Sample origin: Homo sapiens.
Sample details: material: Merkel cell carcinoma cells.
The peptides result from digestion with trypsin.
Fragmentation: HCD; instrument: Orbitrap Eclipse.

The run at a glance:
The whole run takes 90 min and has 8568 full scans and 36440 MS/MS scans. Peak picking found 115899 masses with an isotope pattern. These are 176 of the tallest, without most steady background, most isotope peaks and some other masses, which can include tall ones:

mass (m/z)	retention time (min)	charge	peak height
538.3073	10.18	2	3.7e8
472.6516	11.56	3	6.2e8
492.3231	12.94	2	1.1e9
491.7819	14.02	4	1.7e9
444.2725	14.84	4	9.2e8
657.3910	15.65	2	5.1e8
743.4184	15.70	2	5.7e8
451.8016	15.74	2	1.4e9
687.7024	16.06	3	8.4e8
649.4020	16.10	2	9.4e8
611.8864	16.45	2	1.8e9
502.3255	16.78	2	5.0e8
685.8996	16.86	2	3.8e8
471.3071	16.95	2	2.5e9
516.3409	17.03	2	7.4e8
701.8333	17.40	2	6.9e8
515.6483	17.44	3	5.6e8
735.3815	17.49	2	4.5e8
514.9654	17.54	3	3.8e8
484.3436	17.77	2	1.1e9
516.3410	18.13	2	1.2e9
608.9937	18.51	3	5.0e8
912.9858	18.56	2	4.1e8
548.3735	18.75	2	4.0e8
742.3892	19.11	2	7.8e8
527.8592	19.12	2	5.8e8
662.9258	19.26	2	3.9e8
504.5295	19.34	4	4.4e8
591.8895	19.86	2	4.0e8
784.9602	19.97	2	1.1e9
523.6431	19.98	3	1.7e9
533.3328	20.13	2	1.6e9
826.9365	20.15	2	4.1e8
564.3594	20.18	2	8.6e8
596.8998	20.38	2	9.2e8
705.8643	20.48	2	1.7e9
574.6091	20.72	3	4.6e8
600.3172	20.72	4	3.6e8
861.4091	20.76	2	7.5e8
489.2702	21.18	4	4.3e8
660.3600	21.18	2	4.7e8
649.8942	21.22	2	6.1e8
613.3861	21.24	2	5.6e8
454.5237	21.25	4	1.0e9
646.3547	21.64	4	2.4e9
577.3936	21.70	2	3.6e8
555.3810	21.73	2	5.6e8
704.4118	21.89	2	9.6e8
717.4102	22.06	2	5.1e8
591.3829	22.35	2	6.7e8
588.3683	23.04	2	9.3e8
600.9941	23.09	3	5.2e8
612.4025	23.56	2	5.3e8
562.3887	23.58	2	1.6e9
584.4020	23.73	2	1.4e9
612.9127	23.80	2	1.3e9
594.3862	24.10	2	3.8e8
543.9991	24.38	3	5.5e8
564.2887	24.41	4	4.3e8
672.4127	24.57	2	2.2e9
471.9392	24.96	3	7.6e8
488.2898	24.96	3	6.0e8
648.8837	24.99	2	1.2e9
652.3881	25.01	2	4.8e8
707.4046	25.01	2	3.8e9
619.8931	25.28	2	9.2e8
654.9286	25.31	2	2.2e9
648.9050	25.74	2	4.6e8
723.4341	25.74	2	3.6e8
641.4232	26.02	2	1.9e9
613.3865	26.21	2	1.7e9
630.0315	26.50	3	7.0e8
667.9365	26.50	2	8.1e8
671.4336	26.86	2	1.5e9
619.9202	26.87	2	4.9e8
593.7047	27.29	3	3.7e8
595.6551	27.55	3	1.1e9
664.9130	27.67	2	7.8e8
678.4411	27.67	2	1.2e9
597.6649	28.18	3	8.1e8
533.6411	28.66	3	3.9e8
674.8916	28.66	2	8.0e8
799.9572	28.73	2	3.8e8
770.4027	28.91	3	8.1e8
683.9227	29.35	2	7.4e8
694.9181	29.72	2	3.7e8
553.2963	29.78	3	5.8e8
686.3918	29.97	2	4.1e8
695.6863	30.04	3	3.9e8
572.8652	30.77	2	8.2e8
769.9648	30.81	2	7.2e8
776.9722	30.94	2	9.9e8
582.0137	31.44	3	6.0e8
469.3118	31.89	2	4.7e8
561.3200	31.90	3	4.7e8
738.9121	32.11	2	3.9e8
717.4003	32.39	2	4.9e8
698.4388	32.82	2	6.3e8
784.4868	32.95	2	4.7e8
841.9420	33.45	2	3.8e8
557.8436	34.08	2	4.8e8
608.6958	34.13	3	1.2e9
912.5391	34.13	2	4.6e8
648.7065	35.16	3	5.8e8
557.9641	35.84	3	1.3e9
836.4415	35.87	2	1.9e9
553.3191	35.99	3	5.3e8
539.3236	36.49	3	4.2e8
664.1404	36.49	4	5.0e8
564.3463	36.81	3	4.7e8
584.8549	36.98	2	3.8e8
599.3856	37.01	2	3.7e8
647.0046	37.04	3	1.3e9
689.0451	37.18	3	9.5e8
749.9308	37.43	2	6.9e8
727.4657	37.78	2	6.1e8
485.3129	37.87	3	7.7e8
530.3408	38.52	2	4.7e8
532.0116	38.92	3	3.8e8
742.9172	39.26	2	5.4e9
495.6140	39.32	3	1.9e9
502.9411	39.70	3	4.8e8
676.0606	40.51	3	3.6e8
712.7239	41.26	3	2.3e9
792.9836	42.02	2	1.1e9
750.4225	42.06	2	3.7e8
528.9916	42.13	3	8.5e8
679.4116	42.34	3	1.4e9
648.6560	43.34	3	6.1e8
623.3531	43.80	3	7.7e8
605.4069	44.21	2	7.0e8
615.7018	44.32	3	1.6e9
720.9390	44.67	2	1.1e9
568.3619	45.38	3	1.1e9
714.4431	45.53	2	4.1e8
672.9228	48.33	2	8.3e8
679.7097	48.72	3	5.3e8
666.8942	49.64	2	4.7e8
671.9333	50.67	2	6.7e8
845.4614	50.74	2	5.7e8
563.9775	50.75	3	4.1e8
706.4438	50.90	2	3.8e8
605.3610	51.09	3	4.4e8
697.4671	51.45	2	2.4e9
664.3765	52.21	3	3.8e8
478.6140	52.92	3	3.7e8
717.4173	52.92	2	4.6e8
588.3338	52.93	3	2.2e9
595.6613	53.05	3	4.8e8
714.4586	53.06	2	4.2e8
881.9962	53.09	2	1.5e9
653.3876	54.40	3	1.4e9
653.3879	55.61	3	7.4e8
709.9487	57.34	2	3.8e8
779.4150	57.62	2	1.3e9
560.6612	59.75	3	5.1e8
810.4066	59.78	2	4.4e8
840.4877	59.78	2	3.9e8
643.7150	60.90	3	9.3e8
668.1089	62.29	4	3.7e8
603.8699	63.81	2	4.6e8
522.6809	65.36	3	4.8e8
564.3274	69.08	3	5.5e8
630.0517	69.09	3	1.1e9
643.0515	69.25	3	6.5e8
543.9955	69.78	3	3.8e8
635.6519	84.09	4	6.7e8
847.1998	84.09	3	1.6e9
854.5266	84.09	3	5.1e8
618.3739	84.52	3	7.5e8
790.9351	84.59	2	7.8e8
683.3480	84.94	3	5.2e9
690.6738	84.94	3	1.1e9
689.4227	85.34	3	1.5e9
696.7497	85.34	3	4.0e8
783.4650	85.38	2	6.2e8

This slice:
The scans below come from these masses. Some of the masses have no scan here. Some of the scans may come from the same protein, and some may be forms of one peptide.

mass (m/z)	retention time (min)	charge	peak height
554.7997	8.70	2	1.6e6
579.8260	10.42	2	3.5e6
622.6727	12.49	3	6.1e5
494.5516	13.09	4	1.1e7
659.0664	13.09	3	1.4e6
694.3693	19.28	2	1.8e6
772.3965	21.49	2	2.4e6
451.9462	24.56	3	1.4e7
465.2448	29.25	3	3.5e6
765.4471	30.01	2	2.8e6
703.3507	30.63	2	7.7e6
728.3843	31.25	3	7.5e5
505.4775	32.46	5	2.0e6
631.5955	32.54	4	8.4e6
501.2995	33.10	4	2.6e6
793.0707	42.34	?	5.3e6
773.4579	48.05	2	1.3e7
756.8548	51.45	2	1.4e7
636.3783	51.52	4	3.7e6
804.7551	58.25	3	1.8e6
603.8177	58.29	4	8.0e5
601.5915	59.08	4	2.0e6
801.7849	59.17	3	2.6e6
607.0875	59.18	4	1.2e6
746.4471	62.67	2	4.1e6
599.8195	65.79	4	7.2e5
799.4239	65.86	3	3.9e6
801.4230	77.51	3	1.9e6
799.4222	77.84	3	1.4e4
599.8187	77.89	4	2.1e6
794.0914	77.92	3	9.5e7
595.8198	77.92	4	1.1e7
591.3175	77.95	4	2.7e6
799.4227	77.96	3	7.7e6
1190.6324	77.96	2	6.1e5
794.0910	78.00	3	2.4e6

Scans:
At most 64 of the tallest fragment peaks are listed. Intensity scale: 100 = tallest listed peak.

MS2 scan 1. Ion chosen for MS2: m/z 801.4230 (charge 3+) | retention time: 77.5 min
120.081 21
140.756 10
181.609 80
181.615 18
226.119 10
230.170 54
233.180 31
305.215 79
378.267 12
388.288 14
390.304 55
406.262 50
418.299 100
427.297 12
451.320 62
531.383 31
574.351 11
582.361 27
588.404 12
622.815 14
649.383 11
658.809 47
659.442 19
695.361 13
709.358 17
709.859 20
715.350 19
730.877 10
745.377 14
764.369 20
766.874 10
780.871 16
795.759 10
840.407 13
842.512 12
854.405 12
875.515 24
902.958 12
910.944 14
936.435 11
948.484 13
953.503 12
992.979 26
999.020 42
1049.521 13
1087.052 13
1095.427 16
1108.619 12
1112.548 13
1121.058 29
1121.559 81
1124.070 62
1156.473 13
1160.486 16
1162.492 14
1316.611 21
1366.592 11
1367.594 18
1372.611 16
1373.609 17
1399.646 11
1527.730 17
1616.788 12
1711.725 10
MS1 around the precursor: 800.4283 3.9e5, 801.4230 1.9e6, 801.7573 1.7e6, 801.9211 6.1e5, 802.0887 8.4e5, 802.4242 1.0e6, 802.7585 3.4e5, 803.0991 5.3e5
Assignments:
451.320,y1
582.361,y2
842.512,y4
1527.730,y10
764.369,y10^2
936.435,y14^2
992.979,y15^2
418.299,b1
531.383,b2
588.404,b3
659.442,b4
875.515,b6
1316.611,b10
390.304,a1
120.081,imm F
305.215,intact tag
ID: [TMTpro]-IIGATDSC[Carbamidomethyl]GDLMFLMK[TMTpro] and a sodium ion in place of a proton (+21.982 Da), position not fixed by the fragments, probability 90%
Source protein: Chromobox protein homolog 5 (CBX5, P45973)

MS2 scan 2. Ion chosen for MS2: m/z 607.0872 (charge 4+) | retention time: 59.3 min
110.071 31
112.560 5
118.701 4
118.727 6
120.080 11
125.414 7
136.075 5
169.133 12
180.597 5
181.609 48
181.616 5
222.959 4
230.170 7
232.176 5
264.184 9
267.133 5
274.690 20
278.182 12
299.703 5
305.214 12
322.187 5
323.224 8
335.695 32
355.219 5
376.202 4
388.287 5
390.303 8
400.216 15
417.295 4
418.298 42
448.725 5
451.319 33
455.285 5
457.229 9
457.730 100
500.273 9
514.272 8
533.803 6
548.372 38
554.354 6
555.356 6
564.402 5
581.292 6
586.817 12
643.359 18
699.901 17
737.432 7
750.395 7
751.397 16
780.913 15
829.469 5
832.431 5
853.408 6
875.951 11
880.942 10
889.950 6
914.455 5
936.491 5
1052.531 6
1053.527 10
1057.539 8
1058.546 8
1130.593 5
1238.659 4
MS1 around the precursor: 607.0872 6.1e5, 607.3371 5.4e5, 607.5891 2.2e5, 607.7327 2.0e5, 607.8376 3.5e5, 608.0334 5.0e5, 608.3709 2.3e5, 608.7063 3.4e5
Assignments:
451.319,y1
548.372,y2
274.690,y2^2
586.817,y8^2
643.359,y9^2
699.901,y10^2
418.298,b1
555.356,b2
278.182,b2^2
335.695,b3^2
400.216,b4^2
914.455,b5
457.730,b5^2
514.272,b6^2
780.913,b11^2
889.950,b13^2
448.725,b5-H2O^2
880.942,b13-H2O^2
390.303,a1
455.285,int DLLL
110.071,imm H
305.214,intact tag
ID: [TMTpro]-LHDEDLLLVEGMSVPK[TMTpro] with a sodium ion in place of a proton (+21.982 Da); the site is not settled, probability 90%
Source protein: Bifunctional UDP-N-acetylglucosamine 2-epimerase/N-acetylmannosamine kinase (GNE, Q9Y223)

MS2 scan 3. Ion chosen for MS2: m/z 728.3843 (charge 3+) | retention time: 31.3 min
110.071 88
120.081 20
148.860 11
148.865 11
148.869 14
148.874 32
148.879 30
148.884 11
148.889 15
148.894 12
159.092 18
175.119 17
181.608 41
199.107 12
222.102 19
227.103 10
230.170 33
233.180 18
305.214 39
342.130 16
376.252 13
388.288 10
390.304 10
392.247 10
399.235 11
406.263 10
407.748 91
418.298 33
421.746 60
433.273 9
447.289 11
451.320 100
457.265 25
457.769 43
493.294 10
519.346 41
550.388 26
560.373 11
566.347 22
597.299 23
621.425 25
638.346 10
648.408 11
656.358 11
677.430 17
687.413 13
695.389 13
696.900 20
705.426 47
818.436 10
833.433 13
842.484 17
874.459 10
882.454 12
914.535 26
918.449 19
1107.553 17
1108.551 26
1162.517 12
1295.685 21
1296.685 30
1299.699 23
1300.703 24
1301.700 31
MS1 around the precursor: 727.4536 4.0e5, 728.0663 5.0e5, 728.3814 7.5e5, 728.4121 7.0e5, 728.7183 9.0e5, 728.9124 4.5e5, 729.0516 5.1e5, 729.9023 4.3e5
Assignments:
451.320,y1
566.347,y2
695.389,y3
1107.553,y7
418.298,b1
519.346,b2
705.426,b3
842.484,b4
421.746,b4^2
457.265,b5^2
687.413,b3-H2O
390.304,a1
677.430,a3
342.130,int PED
110.071,imm H
159.092,imm W
305.214,intact tag
ID: [TMTpro]-LTWHAYPEDAEN[Deamidated]K[TMTpro], probability 99%
Source protein: Chromobox protein homolog 5 (CBX5, P45973)

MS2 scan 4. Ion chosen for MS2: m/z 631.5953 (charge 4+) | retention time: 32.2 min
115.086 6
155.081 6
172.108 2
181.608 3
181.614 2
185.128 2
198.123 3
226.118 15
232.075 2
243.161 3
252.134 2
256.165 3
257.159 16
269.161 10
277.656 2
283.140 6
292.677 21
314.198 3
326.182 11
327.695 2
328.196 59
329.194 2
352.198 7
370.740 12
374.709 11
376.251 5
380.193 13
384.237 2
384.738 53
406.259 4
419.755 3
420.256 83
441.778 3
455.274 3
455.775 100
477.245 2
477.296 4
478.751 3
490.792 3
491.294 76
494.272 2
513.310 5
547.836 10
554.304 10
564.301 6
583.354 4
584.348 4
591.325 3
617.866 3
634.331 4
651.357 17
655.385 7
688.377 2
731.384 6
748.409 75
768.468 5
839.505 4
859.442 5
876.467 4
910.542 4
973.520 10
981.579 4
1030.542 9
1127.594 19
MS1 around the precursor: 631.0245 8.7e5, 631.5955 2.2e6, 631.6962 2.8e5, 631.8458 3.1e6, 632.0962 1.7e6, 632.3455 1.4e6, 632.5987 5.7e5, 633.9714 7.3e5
Assignments:
329.194,y3
554.304,y5
277.656,y5^2
651.357,y6
326.182,y6^2
748.409,y7
374.709,y7^2
876.467,y8
973.520,y9
1030.542,y10
1127.594,y11
564.301,y11^2
376.251,b1
513.310,b2
257.159,b2^2
584.348,b3
292.677,b3^2
655.385,b4
328.196,b4^2
768.468,b5
384.738,b5^2
839.505,b6
420.256,b6^2
910.542,b7
455.775,b7^2
981.579,b8
491.294,b8^2
547.836,b9^2
583.354,b10^2
634.331,y6-NH3
731.384,y7-NH3
859.442,y8-NH3
478.751,y9-NH3^2
155.081,int PG
185.128,int AL
198.123,int PQ-CO
226.118,int PQ
232.075,int AC[Carbamidomethyl]
252.134,int PGP
256.165,int AAL
283.140,int GPQ
380.193,int PGPQ
477.245,int PGPQP
ID: [TMTpro]-AHAALAAALAC[Carbamidomethyl]APGPQPPPQGPR, probability 99%
Source protein: Insulinoma-associated protein 1 (INSM1, Q01101)

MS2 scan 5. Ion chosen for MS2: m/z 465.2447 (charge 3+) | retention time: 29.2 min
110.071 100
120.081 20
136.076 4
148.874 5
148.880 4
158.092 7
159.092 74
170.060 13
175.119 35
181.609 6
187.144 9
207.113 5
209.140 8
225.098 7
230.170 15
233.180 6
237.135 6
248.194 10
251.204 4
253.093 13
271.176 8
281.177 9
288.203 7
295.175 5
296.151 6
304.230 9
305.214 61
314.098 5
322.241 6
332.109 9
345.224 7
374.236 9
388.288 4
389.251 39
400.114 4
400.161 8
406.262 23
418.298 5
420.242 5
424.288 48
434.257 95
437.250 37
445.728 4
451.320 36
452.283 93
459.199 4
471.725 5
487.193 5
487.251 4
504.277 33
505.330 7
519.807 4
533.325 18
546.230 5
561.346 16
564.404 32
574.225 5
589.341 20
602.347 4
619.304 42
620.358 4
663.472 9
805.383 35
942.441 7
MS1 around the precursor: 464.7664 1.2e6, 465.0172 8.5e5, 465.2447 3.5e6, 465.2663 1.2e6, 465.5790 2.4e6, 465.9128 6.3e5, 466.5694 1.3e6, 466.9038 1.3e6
Assignments:
175.119,y1
288.203,y2
389.251,y3
504.277,y4
619.304,y5
805.383,y6
942.441,y7
471.725,y7^2
452.283,b1
589.341,b2
295.175,b2^2
445.728,b4^2
158.092,y1-NH3
271.176,y2-NH3
487.251,y4-NH3
424.288,a1
561.346,a2
314.098,int DDT-H2O
332.109,int DDT
110.071,imm H
120.081,imm F
159.092,imm W
305.214,intact tag
ID: [TMTpro]-FHWDDTIR, probability 99%
Source protein: Ubinuclein-2 (UBN2, Q6ZU65)

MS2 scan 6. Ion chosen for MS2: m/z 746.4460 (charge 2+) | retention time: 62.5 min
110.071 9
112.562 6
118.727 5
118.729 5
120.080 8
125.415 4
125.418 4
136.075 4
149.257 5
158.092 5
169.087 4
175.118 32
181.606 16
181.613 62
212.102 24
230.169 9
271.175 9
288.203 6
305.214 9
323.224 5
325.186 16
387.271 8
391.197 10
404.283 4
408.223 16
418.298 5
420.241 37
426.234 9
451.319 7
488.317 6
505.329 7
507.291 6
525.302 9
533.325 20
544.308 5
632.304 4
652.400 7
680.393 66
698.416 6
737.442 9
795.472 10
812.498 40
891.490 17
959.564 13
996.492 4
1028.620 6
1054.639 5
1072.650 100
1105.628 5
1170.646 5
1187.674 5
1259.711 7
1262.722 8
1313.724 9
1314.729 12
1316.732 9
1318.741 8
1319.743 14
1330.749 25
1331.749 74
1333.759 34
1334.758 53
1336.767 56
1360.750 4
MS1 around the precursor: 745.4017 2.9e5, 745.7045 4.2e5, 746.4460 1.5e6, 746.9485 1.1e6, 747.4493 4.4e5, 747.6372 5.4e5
Assignments:
175.118,y1
288.203,y2
387.271,y3
488.317,y4
812.498,y7
959.564,y8
1072.650,y9
420.241,b1
533.325,b2
680.393,b3
891.490,b5
1105.628,b7
158.092,y1-NH3
271.175,y2-NH3
698.416,y6-NH3
795.472,y7-NH3
1054.639,y9-H2O
505.329,a2
652.400,a3
737.442,precursor-H2O^2
212.102,int PN
325.186,int PNL
426.234,int PNLT
525.302,int PNLTV
120.080,imm F
305.214,intact tag
ID: [TMTpro]-DLFPNLTVIR, probability 99%
Source protein: Insulin receptor (INSR, P06213) (or a close relative)

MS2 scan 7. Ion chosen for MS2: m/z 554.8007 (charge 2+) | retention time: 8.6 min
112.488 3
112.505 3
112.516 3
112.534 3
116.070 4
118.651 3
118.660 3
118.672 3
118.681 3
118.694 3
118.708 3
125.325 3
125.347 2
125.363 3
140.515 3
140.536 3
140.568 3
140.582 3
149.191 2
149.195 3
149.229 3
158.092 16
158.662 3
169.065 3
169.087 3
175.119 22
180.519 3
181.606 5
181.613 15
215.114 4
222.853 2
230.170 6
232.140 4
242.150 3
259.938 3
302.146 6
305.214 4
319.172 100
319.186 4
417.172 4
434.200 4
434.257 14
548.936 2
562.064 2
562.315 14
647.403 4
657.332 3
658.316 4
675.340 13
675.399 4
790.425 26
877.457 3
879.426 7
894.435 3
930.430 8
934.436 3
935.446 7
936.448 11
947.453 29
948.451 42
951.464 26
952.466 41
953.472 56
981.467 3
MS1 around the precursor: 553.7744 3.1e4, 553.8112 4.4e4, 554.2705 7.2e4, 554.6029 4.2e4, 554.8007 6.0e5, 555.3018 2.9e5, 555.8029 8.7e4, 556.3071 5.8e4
Assignments:
175.119,y1
232.140,y2
319.172,y3
434.200,y4
675.340,y6
434.257,b1
562.315,b2
675.399,b3
790.425,b4
877.457,b5
158.092,y1-NH3
215.114,y2-NH3
302.146,y3-NH3
417.172,y4-NH3
657.332,y6-H2O
658.316,y6-NH3
647.403,a3
242.150,int QL
305.214,intact tag
ID: [TMTpro]-EQLDSGR, probability 99%
Source protein: Peptidyl-prolyl cis-trans isomerase-like 4 (PPIL4, Q8WUA2)

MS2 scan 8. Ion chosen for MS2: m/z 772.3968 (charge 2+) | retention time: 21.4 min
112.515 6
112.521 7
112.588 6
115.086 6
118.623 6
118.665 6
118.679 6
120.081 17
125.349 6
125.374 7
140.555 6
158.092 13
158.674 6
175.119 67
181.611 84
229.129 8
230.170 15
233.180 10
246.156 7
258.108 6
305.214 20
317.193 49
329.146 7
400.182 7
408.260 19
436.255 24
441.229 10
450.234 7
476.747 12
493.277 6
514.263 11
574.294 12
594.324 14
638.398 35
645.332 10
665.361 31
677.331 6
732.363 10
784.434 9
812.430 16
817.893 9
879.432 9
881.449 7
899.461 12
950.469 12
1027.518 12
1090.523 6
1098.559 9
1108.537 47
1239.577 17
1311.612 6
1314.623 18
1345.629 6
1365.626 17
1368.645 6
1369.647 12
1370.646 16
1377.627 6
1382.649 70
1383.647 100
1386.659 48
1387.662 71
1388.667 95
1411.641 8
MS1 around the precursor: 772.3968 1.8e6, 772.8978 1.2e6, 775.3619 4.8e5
Assignments:
175.119,y1
246.156,y2
317.193,y3
574.294,y6
645.332,y7
732.363,y8
879.432,y9
950.469,y10
1108.537,y12
436.255,b1
493.277,b2
594.324,b3
665.361,b4
812.430,b5
899.461,b6
1027.518,b8
1098.559,b9
158.092,y1-NH3
229.129,y2-NH3
1090.523,y12-H2O
881.449,b6-H2O
408.260,a1
784.434,a5
258.108,int GAE
329.146,int AGAE
120.081,imm F
305.214,intact tag
ID: [TMTpro]-MGTAFSAGAEAAR, probability 99%
Source protein: Insulinoma-associated protein 1 (INSM1, Q01101)

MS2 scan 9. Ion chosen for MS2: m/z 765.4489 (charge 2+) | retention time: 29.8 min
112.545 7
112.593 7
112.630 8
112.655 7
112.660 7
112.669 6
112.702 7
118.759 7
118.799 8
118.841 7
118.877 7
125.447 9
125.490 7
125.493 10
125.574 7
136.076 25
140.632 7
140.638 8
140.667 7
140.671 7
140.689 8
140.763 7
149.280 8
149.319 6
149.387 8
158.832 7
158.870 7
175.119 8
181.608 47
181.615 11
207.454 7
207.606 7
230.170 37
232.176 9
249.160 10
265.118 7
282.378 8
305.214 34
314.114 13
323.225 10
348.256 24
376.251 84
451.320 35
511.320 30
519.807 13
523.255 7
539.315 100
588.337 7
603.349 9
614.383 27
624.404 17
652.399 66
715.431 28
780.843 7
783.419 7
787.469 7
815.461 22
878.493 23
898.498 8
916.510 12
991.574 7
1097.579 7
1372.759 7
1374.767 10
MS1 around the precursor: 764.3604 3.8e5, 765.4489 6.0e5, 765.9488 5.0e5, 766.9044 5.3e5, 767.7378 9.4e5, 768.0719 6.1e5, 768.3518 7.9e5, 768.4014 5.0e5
Assignments:
451.320,y1
614.383,y2
715.431,y3
878.493,y4
991.574,y5
376.251,b1
539.315,b2
652.399,b3
815.461,b4
916.510,b5
898.498,b5-H2O
348.256,a1
511.320,a2
624.404,a3
787.469,a4
265.118,int YT
136.076,imm Y
305.214,intact tag
ID: [TMTpro]-AYIYTYK[TMTpro], probability 99%
Source protein: Cell death-inducing p53-target protein 1 (CDIP1, Q9H305)

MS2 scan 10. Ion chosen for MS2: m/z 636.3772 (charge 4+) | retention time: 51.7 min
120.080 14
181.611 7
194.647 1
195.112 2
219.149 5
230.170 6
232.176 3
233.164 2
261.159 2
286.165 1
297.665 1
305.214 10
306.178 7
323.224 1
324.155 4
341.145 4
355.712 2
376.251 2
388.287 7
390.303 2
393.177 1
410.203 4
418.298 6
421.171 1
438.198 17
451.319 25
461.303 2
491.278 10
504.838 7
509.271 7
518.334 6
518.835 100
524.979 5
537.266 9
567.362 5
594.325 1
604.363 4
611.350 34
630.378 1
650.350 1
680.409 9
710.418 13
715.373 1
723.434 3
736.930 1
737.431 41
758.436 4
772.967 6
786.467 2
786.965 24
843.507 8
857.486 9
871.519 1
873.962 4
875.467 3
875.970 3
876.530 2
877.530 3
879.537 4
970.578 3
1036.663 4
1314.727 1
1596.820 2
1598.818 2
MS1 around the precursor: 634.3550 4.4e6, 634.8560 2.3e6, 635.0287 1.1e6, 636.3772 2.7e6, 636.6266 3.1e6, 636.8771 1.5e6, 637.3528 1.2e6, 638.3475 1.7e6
Assignments:
451.319,y1
611.350,y2
306.178,y2^2
710.418,y3
355.712,y3^2
857.486,y4
970.578,y5
376.251,b1
491.278,b2
604.363,b3
1036.663,b4
518.835,b4^2
567.362,b5^2
680.409,b7^2
737.431,b8^2
786.965,b9^2
843.507,b10^2
594.325,y2-NH3
297.665,y2-NH3^2
195.112,int PP
233.164,int LF-CO
261.159,int LF
324.155,int PPE
341.145,int PEN
438.198,int PPEN
537.266,int PPENV
650.350,int PPENVL
120.080,imm F
305.214,intact tag
ID: [TMTpro]-ADIK[TMTpro]PPENVLFVC[Carbamidomethyl]K[TMTpro], probability 99%
Source protein: Peptidyl-prolyl cis-trans isomerase-like 4 (PPIL4, Q8WUA2)

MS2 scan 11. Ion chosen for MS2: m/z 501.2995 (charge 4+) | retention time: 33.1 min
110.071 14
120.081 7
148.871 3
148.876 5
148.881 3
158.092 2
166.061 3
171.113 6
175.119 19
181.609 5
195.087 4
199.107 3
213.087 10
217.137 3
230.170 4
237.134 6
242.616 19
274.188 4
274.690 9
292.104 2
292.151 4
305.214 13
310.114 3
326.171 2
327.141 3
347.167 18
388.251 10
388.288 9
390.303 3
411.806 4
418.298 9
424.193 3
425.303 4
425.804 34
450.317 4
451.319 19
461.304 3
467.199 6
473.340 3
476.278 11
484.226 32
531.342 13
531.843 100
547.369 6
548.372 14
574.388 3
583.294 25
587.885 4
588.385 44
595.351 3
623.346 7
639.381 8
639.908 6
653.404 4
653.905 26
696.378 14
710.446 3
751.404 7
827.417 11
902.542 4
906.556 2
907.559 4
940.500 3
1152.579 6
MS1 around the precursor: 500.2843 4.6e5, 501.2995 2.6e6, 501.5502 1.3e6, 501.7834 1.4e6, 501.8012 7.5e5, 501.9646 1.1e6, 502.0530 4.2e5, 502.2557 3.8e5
Assignments:
175.119,y1
347.167,y3
484.226,y4
242.616,y4^2
583.294,y5
292.151,y5^2
696.378,y6
827.417,y7
940.500,y8
1152.579,y10
418.298,b1
425.804,b2^2
531.843,b4^2
588.385,b5^2
653.905,b6^2
710.446,b7^2
158.092,y1-NH3
467.199,y4-NH3
390.303,a1
195.087,int HG
213.087,int PD
237.134,int VH
310.114,int HGD
326.171,int PDI
110.071,imm H
305.214,intact tag
ID: [TMTpro]-LK[TMTpro]PDIMIVHGDR, probability 99%
Source protein: Bifunctional UDP-N-acetylglucosamine 2-epimerase/N-acetylmannosamine kinase (GNE, Q9Y223)

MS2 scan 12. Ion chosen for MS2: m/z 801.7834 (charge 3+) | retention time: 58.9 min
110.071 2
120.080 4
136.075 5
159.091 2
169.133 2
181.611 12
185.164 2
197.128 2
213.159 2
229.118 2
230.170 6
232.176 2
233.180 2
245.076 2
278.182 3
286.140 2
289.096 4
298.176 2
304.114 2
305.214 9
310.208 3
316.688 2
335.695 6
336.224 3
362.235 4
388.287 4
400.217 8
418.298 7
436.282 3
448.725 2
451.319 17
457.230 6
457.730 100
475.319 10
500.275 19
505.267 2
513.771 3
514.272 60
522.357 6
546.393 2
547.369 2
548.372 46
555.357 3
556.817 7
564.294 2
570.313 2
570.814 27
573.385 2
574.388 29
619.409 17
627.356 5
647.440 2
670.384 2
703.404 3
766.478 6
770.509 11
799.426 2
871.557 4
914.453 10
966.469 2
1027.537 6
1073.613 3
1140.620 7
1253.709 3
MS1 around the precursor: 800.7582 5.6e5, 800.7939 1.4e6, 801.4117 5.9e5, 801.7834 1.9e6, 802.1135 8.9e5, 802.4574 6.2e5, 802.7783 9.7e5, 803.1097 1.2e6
Against scan 2, the neutral mass is about 21.99 Da lighter. The peaks in common include scan 2's b2^2, b3^2, b4^2, b5, b5^2, b6^2, y1 and y2.
Assignments:
451.319,y1
548.372,y2
647.440,y3
418.298,b1
555.357,b2
278.182,b2^2
670.384,b3
335.695,b3^2
799.426,b4
400.217,b4^2
914.453,b5
457.730,b5^2
1027.537,b6
514.272,b6^2
1140.620,b7
570.814,b7^2
1253.709,b8
627.356,b8^2
448.725,b5-H2O^2
505.267,b6-H2O^2
169.133,int VP-CO
185.164,int LV-CO
197.128,int VP
213.159,int LV
229.118,int DL
245.076,int DE
286.140,int VEG
110.071,imm H
305.214,intact tag
ID: [TMTpro]-LHDEDLLLVEGMSVPK[TMTpro], probability 99%
Source protein: Bifunctional UDP-N-acetylglucosamine 2-epimerase/N-acetylmannosamine kinase (GNE, Q9Y223)

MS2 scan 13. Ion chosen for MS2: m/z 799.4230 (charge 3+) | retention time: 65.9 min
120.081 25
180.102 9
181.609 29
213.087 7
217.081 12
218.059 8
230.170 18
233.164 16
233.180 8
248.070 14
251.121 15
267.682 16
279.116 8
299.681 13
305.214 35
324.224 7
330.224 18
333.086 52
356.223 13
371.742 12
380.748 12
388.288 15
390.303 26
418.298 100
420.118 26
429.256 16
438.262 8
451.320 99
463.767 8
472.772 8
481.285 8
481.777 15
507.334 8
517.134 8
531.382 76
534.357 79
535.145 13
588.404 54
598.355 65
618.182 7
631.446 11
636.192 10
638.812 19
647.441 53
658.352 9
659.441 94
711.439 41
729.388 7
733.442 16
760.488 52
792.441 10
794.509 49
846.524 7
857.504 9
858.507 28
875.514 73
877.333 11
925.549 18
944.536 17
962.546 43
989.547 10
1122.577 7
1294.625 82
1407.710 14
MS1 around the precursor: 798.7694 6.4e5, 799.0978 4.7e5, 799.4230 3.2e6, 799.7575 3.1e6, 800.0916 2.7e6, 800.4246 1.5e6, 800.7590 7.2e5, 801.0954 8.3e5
Compared with scan 1, this peptide measures about 6.00 Da lighter. The peaks in common include that scan's b1, b2, b3, b4, b6 and y1.
Assignments:
451.320,y1
598.355,y2
299.681,y2^2
711.439,y3
356.223,y3^2
858.507,y4
989.547,y5
418.298,b1
531.382,b2
588.404,b3
659.441,b4
760.488,b5
875.514,b6
962.546,b7
1122.577,b8
1294.625,b10
1407.710,b11
534.357,y2-CH4SO
267.682,y2-CH4SO^2
647.441,y3-CH4SO
324.224,y3-CH4SO^2
794.509,y4-CH4SO
925.549,y5-CH4SO
857.504,b6-H2O
944.536,b7-H2O
390.303,a1
631.446,a4
217.081,int TD
218.059,int C[Carbamidomethyl]G
248.070,int SC[Carbamidomethyl]
251.121,int MF-CO
279.116,int MF
333.086,int C[Carbamidomethyl]GD
420.118,int DSC[Carbamidomethyl]G
120.081,imm F
305.214,intact tag
ID: [TMTpro]-IIGATDSC[Carbamidomethyl]GDLMFLM[Oxidation]K[TMTpro], probability 99%
Source protein: Chromobox protein homolog 5 (CBX5, P45973)

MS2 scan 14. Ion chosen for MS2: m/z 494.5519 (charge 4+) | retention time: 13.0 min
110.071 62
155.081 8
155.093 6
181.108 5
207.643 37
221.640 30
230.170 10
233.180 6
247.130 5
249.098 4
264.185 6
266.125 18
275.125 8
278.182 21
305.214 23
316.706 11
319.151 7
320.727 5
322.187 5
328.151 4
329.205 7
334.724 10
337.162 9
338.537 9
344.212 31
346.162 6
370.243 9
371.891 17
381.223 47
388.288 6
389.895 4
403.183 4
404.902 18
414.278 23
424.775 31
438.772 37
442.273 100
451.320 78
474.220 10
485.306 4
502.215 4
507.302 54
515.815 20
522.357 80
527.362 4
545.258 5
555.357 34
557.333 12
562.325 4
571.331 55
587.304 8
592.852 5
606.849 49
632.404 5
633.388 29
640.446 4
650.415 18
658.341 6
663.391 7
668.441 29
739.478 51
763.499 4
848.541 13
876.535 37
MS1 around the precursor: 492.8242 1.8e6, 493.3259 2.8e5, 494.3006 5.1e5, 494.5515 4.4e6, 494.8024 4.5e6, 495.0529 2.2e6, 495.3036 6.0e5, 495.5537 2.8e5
Assignments:
451.320,y1
522.357,y2
650.415,y3
763.499,y4
442.273,b1
221.640,b1^2
555.357,b2
278.182,b2^2
668.441,b3
334.724,b3^2
739.478,b4
370.243,b4^2
876.535,b5
438.772,b5^2
507.302,b6^2
338.537,b6^3
571.331,b7^2
381.223,b7^3
606.849,b8^2
404.902,b8^3
663.391,b9^2
632.404,y3-H2O
633.388,y3-NH3
562.325,b7-H2O^2
414.278,a1
527.362,a2
640.446,a3
848.541,a5
247.130,int HH-CO
266.125,int HQ
275.125,int HH
322.187,int LAH
337.162,int HQA
346.162,int AHH
403.183,int HHQ
474.220,int AHHQ
110.071,imm H
305.214,intact tag
ID: [TMTpro]-HLLAHHQALQAK[TMTpro], probability 99%
Source protein: Insulinoma-associated protein 1 (INSM1, Q01101)

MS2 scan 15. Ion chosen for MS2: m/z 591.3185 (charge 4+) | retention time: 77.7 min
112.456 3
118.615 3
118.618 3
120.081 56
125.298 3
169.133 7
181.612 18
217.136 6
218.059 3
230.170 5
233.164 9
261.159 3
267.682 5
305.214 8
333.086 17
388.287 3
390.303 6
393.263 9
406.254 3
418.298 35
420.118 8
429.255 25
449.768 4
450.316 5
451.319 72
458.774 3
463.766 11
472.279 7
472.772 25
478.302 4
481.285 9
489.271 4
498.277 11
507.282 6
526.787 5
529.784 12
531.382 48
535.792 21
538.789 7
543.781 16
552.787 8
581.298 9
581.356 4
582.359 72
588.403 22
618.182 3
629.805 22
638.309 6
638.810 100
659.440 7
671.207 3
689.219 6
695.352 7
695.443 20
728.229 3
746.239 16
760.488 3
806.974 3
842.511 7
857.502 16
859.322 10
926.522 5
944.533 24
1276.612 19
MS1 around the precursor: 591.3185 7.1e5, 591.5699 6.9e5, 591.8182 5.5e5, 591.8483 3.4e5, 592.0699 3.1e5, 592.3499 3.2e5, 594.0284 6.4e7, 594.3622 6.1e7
Against scan 13, this peptide measures about 34.00 Da lighter. The peaks in common include scan 13's b1, b2, b3, b4, b5 and y1.
Assignments:
451.319,y1
582.359,y2
695.443,y3
842.511,y4
418.298,b1
531.382,b2
588.403,b3
659.440,b4
760.488,b5
857.502,b6
944.533,b7
1276.612,b10
926.522,b7-H2O
390.303,a1
218.059,int C[Carbamidomethyl]G
233.164,int FL-CO
261.159,int FL
333.086,int C[Carbamidomethyl]GD
420.118,int SC[Carbamidomethyl]GD
120.081,imm F
305.214,intact tag
ID: [TMTpro]-IIGATD[Dehydrated]SC[Carbamidomethyl]GDLMFLMK[TMTpro], probability 70%; alternatively [TMTpro]-IIGAT[Dehydrated]DSC[Carbamidomethyl]GDLMFLMK[TMTpro], probability 10%; alternatively [TMTpro]-IIGATDS[Dehydrated]C[Carbamidomethyl]GDLMFLMK[TMTpro], probability 5%
Localization is not certain.
Source protein: Chromobox protein homolog 5 (CBX5, P45973)

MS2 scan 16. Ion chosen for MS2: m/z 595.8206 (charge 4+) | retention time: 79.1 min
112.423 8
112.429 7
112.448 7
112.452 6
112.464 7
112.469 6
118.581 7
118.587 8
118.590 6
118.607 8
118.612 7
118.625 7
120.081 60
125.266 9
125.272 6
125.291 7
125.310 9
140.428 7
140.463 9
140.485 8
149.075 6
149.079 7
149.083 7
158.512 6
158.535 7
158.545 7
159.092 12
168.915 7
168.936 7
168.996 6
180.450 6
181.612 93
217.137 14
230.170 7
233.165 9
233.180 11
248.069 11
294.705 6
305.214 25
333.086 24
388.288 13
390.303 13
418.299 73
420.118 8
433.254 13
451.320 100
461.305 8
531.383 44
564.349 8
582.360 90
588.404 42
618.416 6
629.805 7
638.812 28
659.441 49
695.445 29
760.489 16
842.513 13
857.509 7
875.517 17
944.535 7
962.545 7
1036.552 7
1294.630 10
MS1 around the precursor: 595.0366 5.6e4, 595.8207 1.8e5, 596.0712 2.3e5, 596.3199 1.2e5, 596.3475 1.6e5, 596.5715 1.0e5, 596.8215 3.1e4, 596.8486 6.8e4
Compared with scan 13, the neutral mass is about 15.99 Da lighter. The peaks in common include scan 13's b2, b3, b4, b5, b6, b7, b10 and y1. Moved by the same mass: scan 13's y2 to 582.360, y3 to 695.445, y4 to 842.513.
Assignments:
451.320,y1
582.360,y2
695.445,y3
842.513,y4
418.299,b1
531.383,b2
588.404,b3
659.441,b4
760.489,b5
875.517,b6
962.545,b7
1294.630,b10
564.349,y2-H2O
857.509,b6-H2O
944.535,b7-H2O
390.303,a1
248.069,int SC[Carbamidomethyl]
333.086,int C[Carbamidomethyl]GD
420.118,int DSC[Carbamidomethyl]G
120.081,imm F
305.214,intact tag
ID: [TMTpro]-IIGATDSC[Carbamidomethyl]GDLMFLMK[TMTpro], probability 99%
Source protein: Chromobox protein homolog 5 (CBX5, P45973)

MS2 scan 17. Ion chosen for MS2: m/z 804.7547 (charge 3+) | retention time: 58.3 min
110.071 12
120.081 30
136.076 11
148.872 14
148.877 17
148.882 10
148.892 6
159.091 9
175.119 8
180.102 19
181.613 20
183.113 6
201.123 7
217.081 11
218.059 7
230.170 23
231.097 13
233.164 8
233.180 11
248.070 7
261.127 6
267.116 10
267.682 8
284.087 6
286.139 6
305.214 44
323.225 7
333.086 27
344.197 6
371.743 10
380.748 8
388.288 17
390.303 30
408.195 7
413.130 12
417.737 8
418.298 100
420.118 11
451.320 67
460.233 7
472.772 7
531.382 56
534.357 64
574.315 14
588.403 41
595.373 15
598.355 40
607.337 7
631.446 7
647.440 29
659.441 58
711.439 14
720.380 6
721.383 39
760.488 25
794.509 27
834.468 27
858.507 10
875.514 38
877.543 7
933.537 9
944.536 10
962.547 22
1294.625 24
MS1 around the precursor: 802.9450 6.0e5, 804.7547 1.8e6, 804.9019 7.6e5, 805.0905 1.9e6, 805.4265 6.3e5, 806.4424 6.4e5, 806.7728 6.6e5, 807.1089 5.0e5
Relative to scan 13, the neutral mass is about 16.00 Da heavier. Recurring here: that scan's b5, b6, b7, b10, y1, y2, y3 and y4.
Assignments:
451.320,y1
598.355,y2
711.439,y3
858.507,y4
418.298,b1
531.382,b2
588.403,b3
659.441,b4
760.488,b5
875.514,b6
962.547,b7
1294.625,b10
534.357,y2-CH4SO
647.440,y3-CH4SO
794.509,y4-CH4SO
944.536,b7-H2O
390.303,a1
631.446,a4
217.081,int TD
218.059,int C[Carbamidomethyl]G
248.070,int SC[Carbamidomethyl]
261.127,int LM[Oxidation]
286.139,int GDL
333.086,int C[Carbamidomethyl]GD
408.195,int LM[Oxidation]F
420.118,int DSC[Carbamidomethyl]G
120.081,imm F
305.214,intact tag
ID: [TMTpro]-IIGATDSC[Carbamidomethyl]GDLM[Oxidation]FLM[Oxidation]K[TMTpro], probability 99%
Source protein: Chromobox protein homolog 5 (CBX5, P45973)

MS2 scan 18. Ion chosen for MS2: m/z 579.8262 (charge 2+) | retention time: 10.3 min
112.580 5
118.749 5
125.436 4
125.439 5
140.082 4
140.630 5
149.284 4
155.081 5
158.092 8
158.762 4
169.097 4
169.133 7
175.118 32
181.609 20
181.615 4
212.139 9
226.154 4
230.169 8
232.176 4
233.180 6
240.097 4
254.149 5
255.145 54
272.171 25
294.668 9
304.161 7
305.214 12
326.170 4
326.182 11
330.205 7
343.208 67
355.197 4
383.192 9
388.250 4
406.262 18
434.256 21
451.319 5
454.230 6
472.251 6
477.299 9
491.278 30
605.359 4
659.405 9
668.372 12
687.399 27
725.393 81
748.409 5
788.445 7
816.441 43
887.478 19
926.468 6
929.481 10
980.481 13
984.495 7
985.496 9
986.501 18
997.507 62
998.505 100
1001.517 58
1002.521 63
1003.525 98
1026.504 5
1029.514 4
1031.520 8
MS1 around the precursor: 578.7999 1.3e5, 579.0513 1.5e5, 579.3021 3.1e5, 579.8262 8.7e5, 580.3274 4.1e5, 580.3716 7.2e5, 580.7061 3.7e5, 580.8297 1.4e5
Assignments:
175.118,y1
272.171,y2
343.208,y3
472.251,y4
668.372,y6
725.393,y7
434.256,b1
491.278,b2
687.399,b4
816.441,b5
887.478,b6
158.092,y1-NH3
255.145,y2-NH3
326.182,y3-NH3
406.262,a1
659.405,a4
788.445,a5
155.081,int GP
169.097,int AP
254.149,int GPV
326.170,int PVE
383.192,int GPVE
305.214,intact tag
ID: [TMTpro]-EGPVEAPR, probability 99%
Source protein: Insulinoma-associated protein 1 (INSM1, Q01101)

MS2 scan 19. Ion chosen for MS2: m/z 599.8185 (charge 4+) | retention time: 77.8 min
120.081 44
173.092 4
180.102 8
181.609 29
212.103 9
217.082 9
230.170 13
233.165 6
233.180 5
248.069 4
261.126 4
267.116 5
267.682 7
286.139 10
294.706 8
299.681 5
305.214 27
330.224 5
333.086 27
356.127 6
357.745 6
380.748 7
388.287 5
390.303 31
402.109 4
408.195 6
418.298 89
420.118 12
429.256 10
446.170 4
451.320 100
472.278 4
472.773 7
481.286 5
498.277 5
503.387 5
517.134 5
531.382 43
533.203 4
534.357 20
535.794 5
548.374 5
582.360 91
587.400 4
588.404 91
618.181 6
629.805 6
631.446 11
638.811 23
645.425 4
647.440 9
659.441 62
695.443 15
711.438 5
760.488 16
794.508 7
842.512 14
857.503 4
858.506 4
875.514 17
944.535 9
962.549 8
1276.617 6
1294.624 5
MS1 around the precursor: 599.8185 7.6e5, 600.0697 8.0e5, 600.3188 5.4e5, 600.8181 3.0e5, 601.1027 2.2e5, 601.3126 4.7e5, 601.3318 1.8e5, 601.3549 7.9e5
Same neutral mass as scan 13, at another charge, but 12 min later. A modification may sit on another residue here, which would move the fragments between the two sites. Shared peaks include that scan's b2, b3, b4, b5, b6, b7, b10 and y1.
Assignments:
451.320,y1
582.360,y2
695.443,y3
842.512,y4
418.298,b1
531.382,b2
588.404,b3
659.441,b4
760.488,b5
875.514,b6
962.549,b7
1294.624,b10
857.503,b6-H2O
944.535,b7-H2O
1276.617,b10-H2O
390.303,a1
503.387,a2
631.446,a4
173.092,int AT
217.082,int TD
248.069,int SC[Carbamidomethyl]
261.126,int LM[Oxidation]
286.139,int GDL
333.086,int C[Carbamidomethyl]GD
408.195,int LM[Oxidation]F
420.118,int DSC[Carbamidomethyl]G
446.170,int C[Carbamidomethyl]GDL
120.081,imm F
305.214,intact tag
858.506,b6-H2O 13C
ID: [TMTpro]-IIGATDSC[Carbamidomethyl]GDLM[Oxidation]FLMK[TMTpro], probability 99%
Source protein: Chromobox protein homolog 5 (CBX5, P45973)

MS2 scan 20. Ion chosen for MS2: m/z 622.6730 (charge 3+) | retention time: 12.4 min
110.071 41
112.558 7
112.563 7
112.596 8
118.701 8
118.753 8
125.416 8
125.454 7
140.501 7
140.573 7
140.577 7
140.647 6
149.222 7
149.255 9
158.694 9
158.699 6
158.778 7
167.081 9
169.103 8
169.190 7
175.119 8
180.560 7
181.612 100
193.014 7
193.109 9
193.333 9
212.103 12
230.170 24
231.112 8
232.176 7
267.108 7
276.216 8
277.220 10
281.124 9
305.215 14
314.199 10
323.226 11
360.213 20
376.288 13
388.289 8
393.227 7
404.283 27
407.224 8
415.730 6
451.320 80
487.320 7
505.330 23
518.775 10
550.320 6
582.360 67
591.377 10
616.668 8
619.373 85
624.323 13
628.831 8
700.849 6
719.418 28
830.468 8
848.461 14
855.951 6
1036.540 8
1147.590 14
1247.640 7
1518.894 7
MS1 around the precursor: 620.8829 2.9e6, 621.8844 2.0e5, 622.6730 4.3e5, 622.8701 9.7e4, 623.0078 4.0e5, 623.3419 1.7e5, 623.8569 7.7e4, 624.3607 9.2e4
Assignments: none
ID: unassigned

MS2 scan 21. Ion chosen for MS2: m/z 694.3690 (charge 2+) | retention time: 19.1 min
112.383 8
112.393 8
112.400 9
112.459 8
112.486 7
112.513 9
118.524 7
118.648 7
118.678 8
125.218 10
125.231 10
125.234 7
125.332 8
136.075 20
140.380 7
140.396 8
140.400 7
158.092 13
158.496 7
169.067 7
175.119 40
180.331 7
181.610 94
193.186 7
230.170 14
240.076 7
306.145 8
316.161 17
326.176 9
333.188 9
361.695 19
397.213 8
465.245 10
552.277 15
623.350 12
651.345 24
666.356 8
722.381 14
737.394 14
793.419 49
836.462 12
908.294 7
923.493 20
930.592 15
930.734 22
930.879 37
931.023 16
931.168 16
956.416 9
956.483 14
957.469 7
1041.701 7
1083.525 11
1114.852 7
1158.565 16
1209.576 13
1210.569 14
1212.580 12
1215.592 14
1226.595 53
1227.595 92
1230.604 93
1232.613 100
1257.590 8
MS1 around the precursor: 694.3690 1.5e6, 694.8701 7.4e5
Assignments:
175.119,y1
333.188,y3
666.356,y6
737.394,y7
836.462,y8
923.493,y9
465.245,b1
552.277,b2
651.345,b3
722.381,b4
793.419,b5
956.483,b6
158.092,y1-NH3
316.161,y3-NH3
623.350,a3
306.145,int AAY
136.075,imm Y
ID: [TMTpro]-C[Carbamidomethyl]SVAAYVSAR, probability 99%
Source protein: Insulin receptor (INSR, P06213)

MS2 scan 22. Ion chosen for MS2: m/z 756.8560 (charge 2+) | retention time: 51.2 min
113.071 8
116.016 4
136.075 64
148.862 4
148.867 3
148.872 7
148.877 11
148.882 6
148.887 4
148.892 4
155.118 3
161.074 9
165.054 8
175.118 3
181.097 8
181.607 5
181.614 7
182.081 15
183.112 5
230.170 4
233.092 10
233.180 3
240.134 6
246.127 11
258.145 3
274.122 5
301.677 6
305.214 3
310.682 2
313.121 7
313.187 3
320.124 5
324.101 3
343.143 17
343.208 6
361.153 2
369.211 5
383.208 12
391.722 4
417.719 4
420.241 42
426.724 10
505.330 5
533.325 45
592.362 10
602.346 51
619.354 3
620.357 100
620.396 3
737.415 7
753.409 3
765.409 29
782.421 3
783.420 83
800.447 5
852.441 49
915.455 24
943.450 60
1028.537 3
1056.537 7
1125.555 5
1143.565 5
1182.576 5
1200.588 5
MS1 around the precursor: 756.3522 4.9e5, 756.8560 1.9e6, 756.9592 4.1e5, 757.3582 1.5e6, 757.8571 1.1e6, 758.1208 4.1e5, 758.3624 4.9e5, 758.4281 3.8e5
Assignments:
182.081,y1
313.121,y2
420.241,b1
533.325,b2
620.357,b3
783.420,b4
943.450,b5
1056.537,b6
1143.565,b7
1200.588,b8
602.346,b3-H2O
765.409,b4-H2O
1125.555,b7-H2O
1182.576,b8-H2O
505.330,a2
592.362,a3
915.455,a5
1028.537,a6
240.134,int LSG-H2O
246.127,int C[Carbamidomethyl]L-CO
258.145,int LSG
274.122,int C[Carbamidomethyl]L
324.101,int YC[Carbamidomethyl]
343.143,int C[Carbamidomethyl]LS-H2O
361.153,int C[Carbamidomethyl]LS
136.075,imm Y
305.214,intact tag
ID: [TMTpro]-DLSYC[Carbamidomethyl]LSGMY, probability 99%
Source protein: Heterogeneous nuclear ribonucleoprotein F (HNRNPF, P52597)

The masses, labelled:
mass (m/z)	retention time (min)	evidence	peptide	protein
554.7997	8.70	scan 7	[TMTpro]-EQLDSGR	PPIL4
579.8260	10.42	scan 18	[TMTpro]-EGPVEAPR	INSM1
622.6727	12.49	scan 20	unknown	-
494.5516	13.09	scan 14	[TMTpro]-HLLAHHQALQAK[TMTpro]	INSM1
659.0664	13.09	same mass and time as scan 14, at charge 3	[TMTpro]-HLLAHHQALQAK[TMTpro]	INSM1
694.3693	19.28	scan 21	[TMTpro]-C[Carbamidomethyl]SVAAYVSAR	INSR
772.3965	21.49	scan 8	[TMTpro]-MGTAFSAGAEAAR	INSM1
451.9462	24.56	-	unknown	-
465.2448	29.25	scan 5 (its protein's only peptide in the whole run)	[TMTpro]-FHWDDTIR	UBN2 (rests on one peptide)
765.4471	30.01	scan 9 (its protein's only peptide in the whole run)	[TMTpro]-AYIYTYK[TMTpro]	CDIP1 (rests on one peptide)
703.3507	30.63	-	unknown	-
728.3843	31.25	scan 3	[TMTpro]-LTWHAYPEDAEN[Deamidated]K[TMTpro]	CBX5
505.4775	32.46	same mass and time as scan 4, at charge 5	[TMTpro]-AHAALAAALAC[Carbamidomethyl]APGPQPPPQGPR	INSM1
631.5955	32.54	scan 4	[TMTpro]-AHAALAAALAC[Carbamidomethyl]APGPQPPPQGPR	INSM1
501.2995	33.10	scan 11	[TMTpro]-LK[TMTpro]PDIMIVHGDR	GNE
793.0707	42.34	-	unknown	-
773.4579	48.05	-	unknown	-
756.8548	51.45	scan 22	[TMTpro]-DLSYC[Carbamidomethyl]LSGMY	HNRNPF
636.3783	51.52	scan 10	[TMTpro]-ADIK[TMTpro]PPENVLFVC[Carbamidomethyl]K[TMTpro]	PPIL4
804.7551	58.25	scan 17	[TMTpro]-IIGATDSC[Carbamidomethyl]GDLM[Oxidation]FLM[Oxidation]K[TMTpro]	CBX5
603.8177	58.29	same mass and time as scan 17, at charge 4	[TMTpro]-IIGATDSC[Carbamidomethyl]GDLM[Oxidation]FLM[Oxidation]K[TMTpro]	CBX5
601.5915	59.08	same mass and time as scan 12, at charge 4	[TMTpro]-LHDEDLLLVEGMSVPK[TMTpro]	GNE
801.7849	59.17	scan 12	[TMTpro]-LHDEDLLLVEGMSVPK[TMTpro]	GNE
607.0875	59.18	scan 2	[TMTpro]-LHDEDLLLVEGMSVPK[TMTpro] plus a sodium ion in place of a proton (+21.982 Da), site not determined	GNE
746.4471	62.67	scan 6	[TMTpro]-DLFPNLTVIR	INSR (or a close relative)
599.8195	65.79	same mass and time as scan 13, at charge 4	[TMTpro]-IIGATDSC[Carbamidomethyl]GDLMFLM[Oxidation]K[TMTpro]	CBX5
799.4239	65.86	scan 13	[TMTpro]-IIGATDSC[Carbamidomethyl]GDLMFLM[Oxidation]K[TMTpro]	CBX5
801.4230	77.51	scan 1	[TMTpro]-IIGATDSC[Carbamidomethyl]GDLMFLMK[TMTpro] with a sodium ion in place of a proton (+21.982 Da) (unlocalised)	CBX5
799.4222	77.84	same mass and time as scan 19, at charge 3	[TMTpro]-IIGATDSC[Carbamidomethyl]GDLM[Oxidation]FLMK[TMTpro]	CBX5
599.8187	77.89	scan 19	[TMTpro]-IIGATDSC[Carbamidomethyl]GDLM[Oxidation]FLMK[TMTpro]	CBX5
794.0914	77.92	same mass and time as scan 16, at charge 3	[TMTpro]-IIGATDSC[Carbamidomethyl]GDLMFLMK[TMTpro]	CBX5
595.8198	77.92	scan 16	[TMTpro]-IIGATDSC[Carbamidomethyl]GDLMFLMK[TMTpro]	CBX5
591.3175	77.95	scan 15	[TMTpro]-IIGATD[Dehydrated]SC[Carbamidomethyl]GDLMFLMK[TMTpro] (site uncertain)	CBX5
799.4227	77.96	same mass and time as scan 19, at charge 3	[TMTpro]-IIGATDSC[Carbamidomethyl]GDLM[Oxidation]FLMK[TMTpro]	CBX5
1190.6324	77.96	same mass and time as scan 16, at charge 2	[TMTpro]-IIGATDSC[Carbamidomethyl]GDLMFLMK[TMTpro]	CBX5
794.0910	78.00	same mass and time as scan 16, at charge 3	[TMTpro]-IIGATDSC[Carbamidomethyl]GDLMFLMK[TMTpro]	CBX5

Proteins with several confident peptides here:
- Scans 1, 3, 13, 15, 16, 17 and 19: 2 peptides of Chromobox protein homolog 5 (CBX5, P45973). These scans cover residues 126-141 and 172-184 of its 191 residues.
- Scans 2, 11 and 12: 2 peptides of Bifunctional UDP-N-acetylglucosamine 2-epimerase/N-acetylmannosamine kinase (GNE, Q9Y223). These scans cover residues 102-113 and 603-618 of its 722 residues.
- Scans 4, 8, 14 and 18: 4 peptides of Insulinoma-associated protein 1 (INSM1, Q01101). These scans cover residues 62-84, 169-181, 247-254 and 385-396 of its 510 residues.
- Scans 6 and 21: 2 peptides of Insulin receptor (INSR, P06213). These scans cover residues 101-110 and 834-843 of its 1382 residues. 1 of the peptides could also come from a close relative.
- Scans 7 and 10: 2 peptides of Peptidyl-prolyl cis-trans isomerase-like 4 (PPIL4, Q8WUA2). These scans cover residues 184-190 and 233-246 of its 492 residues.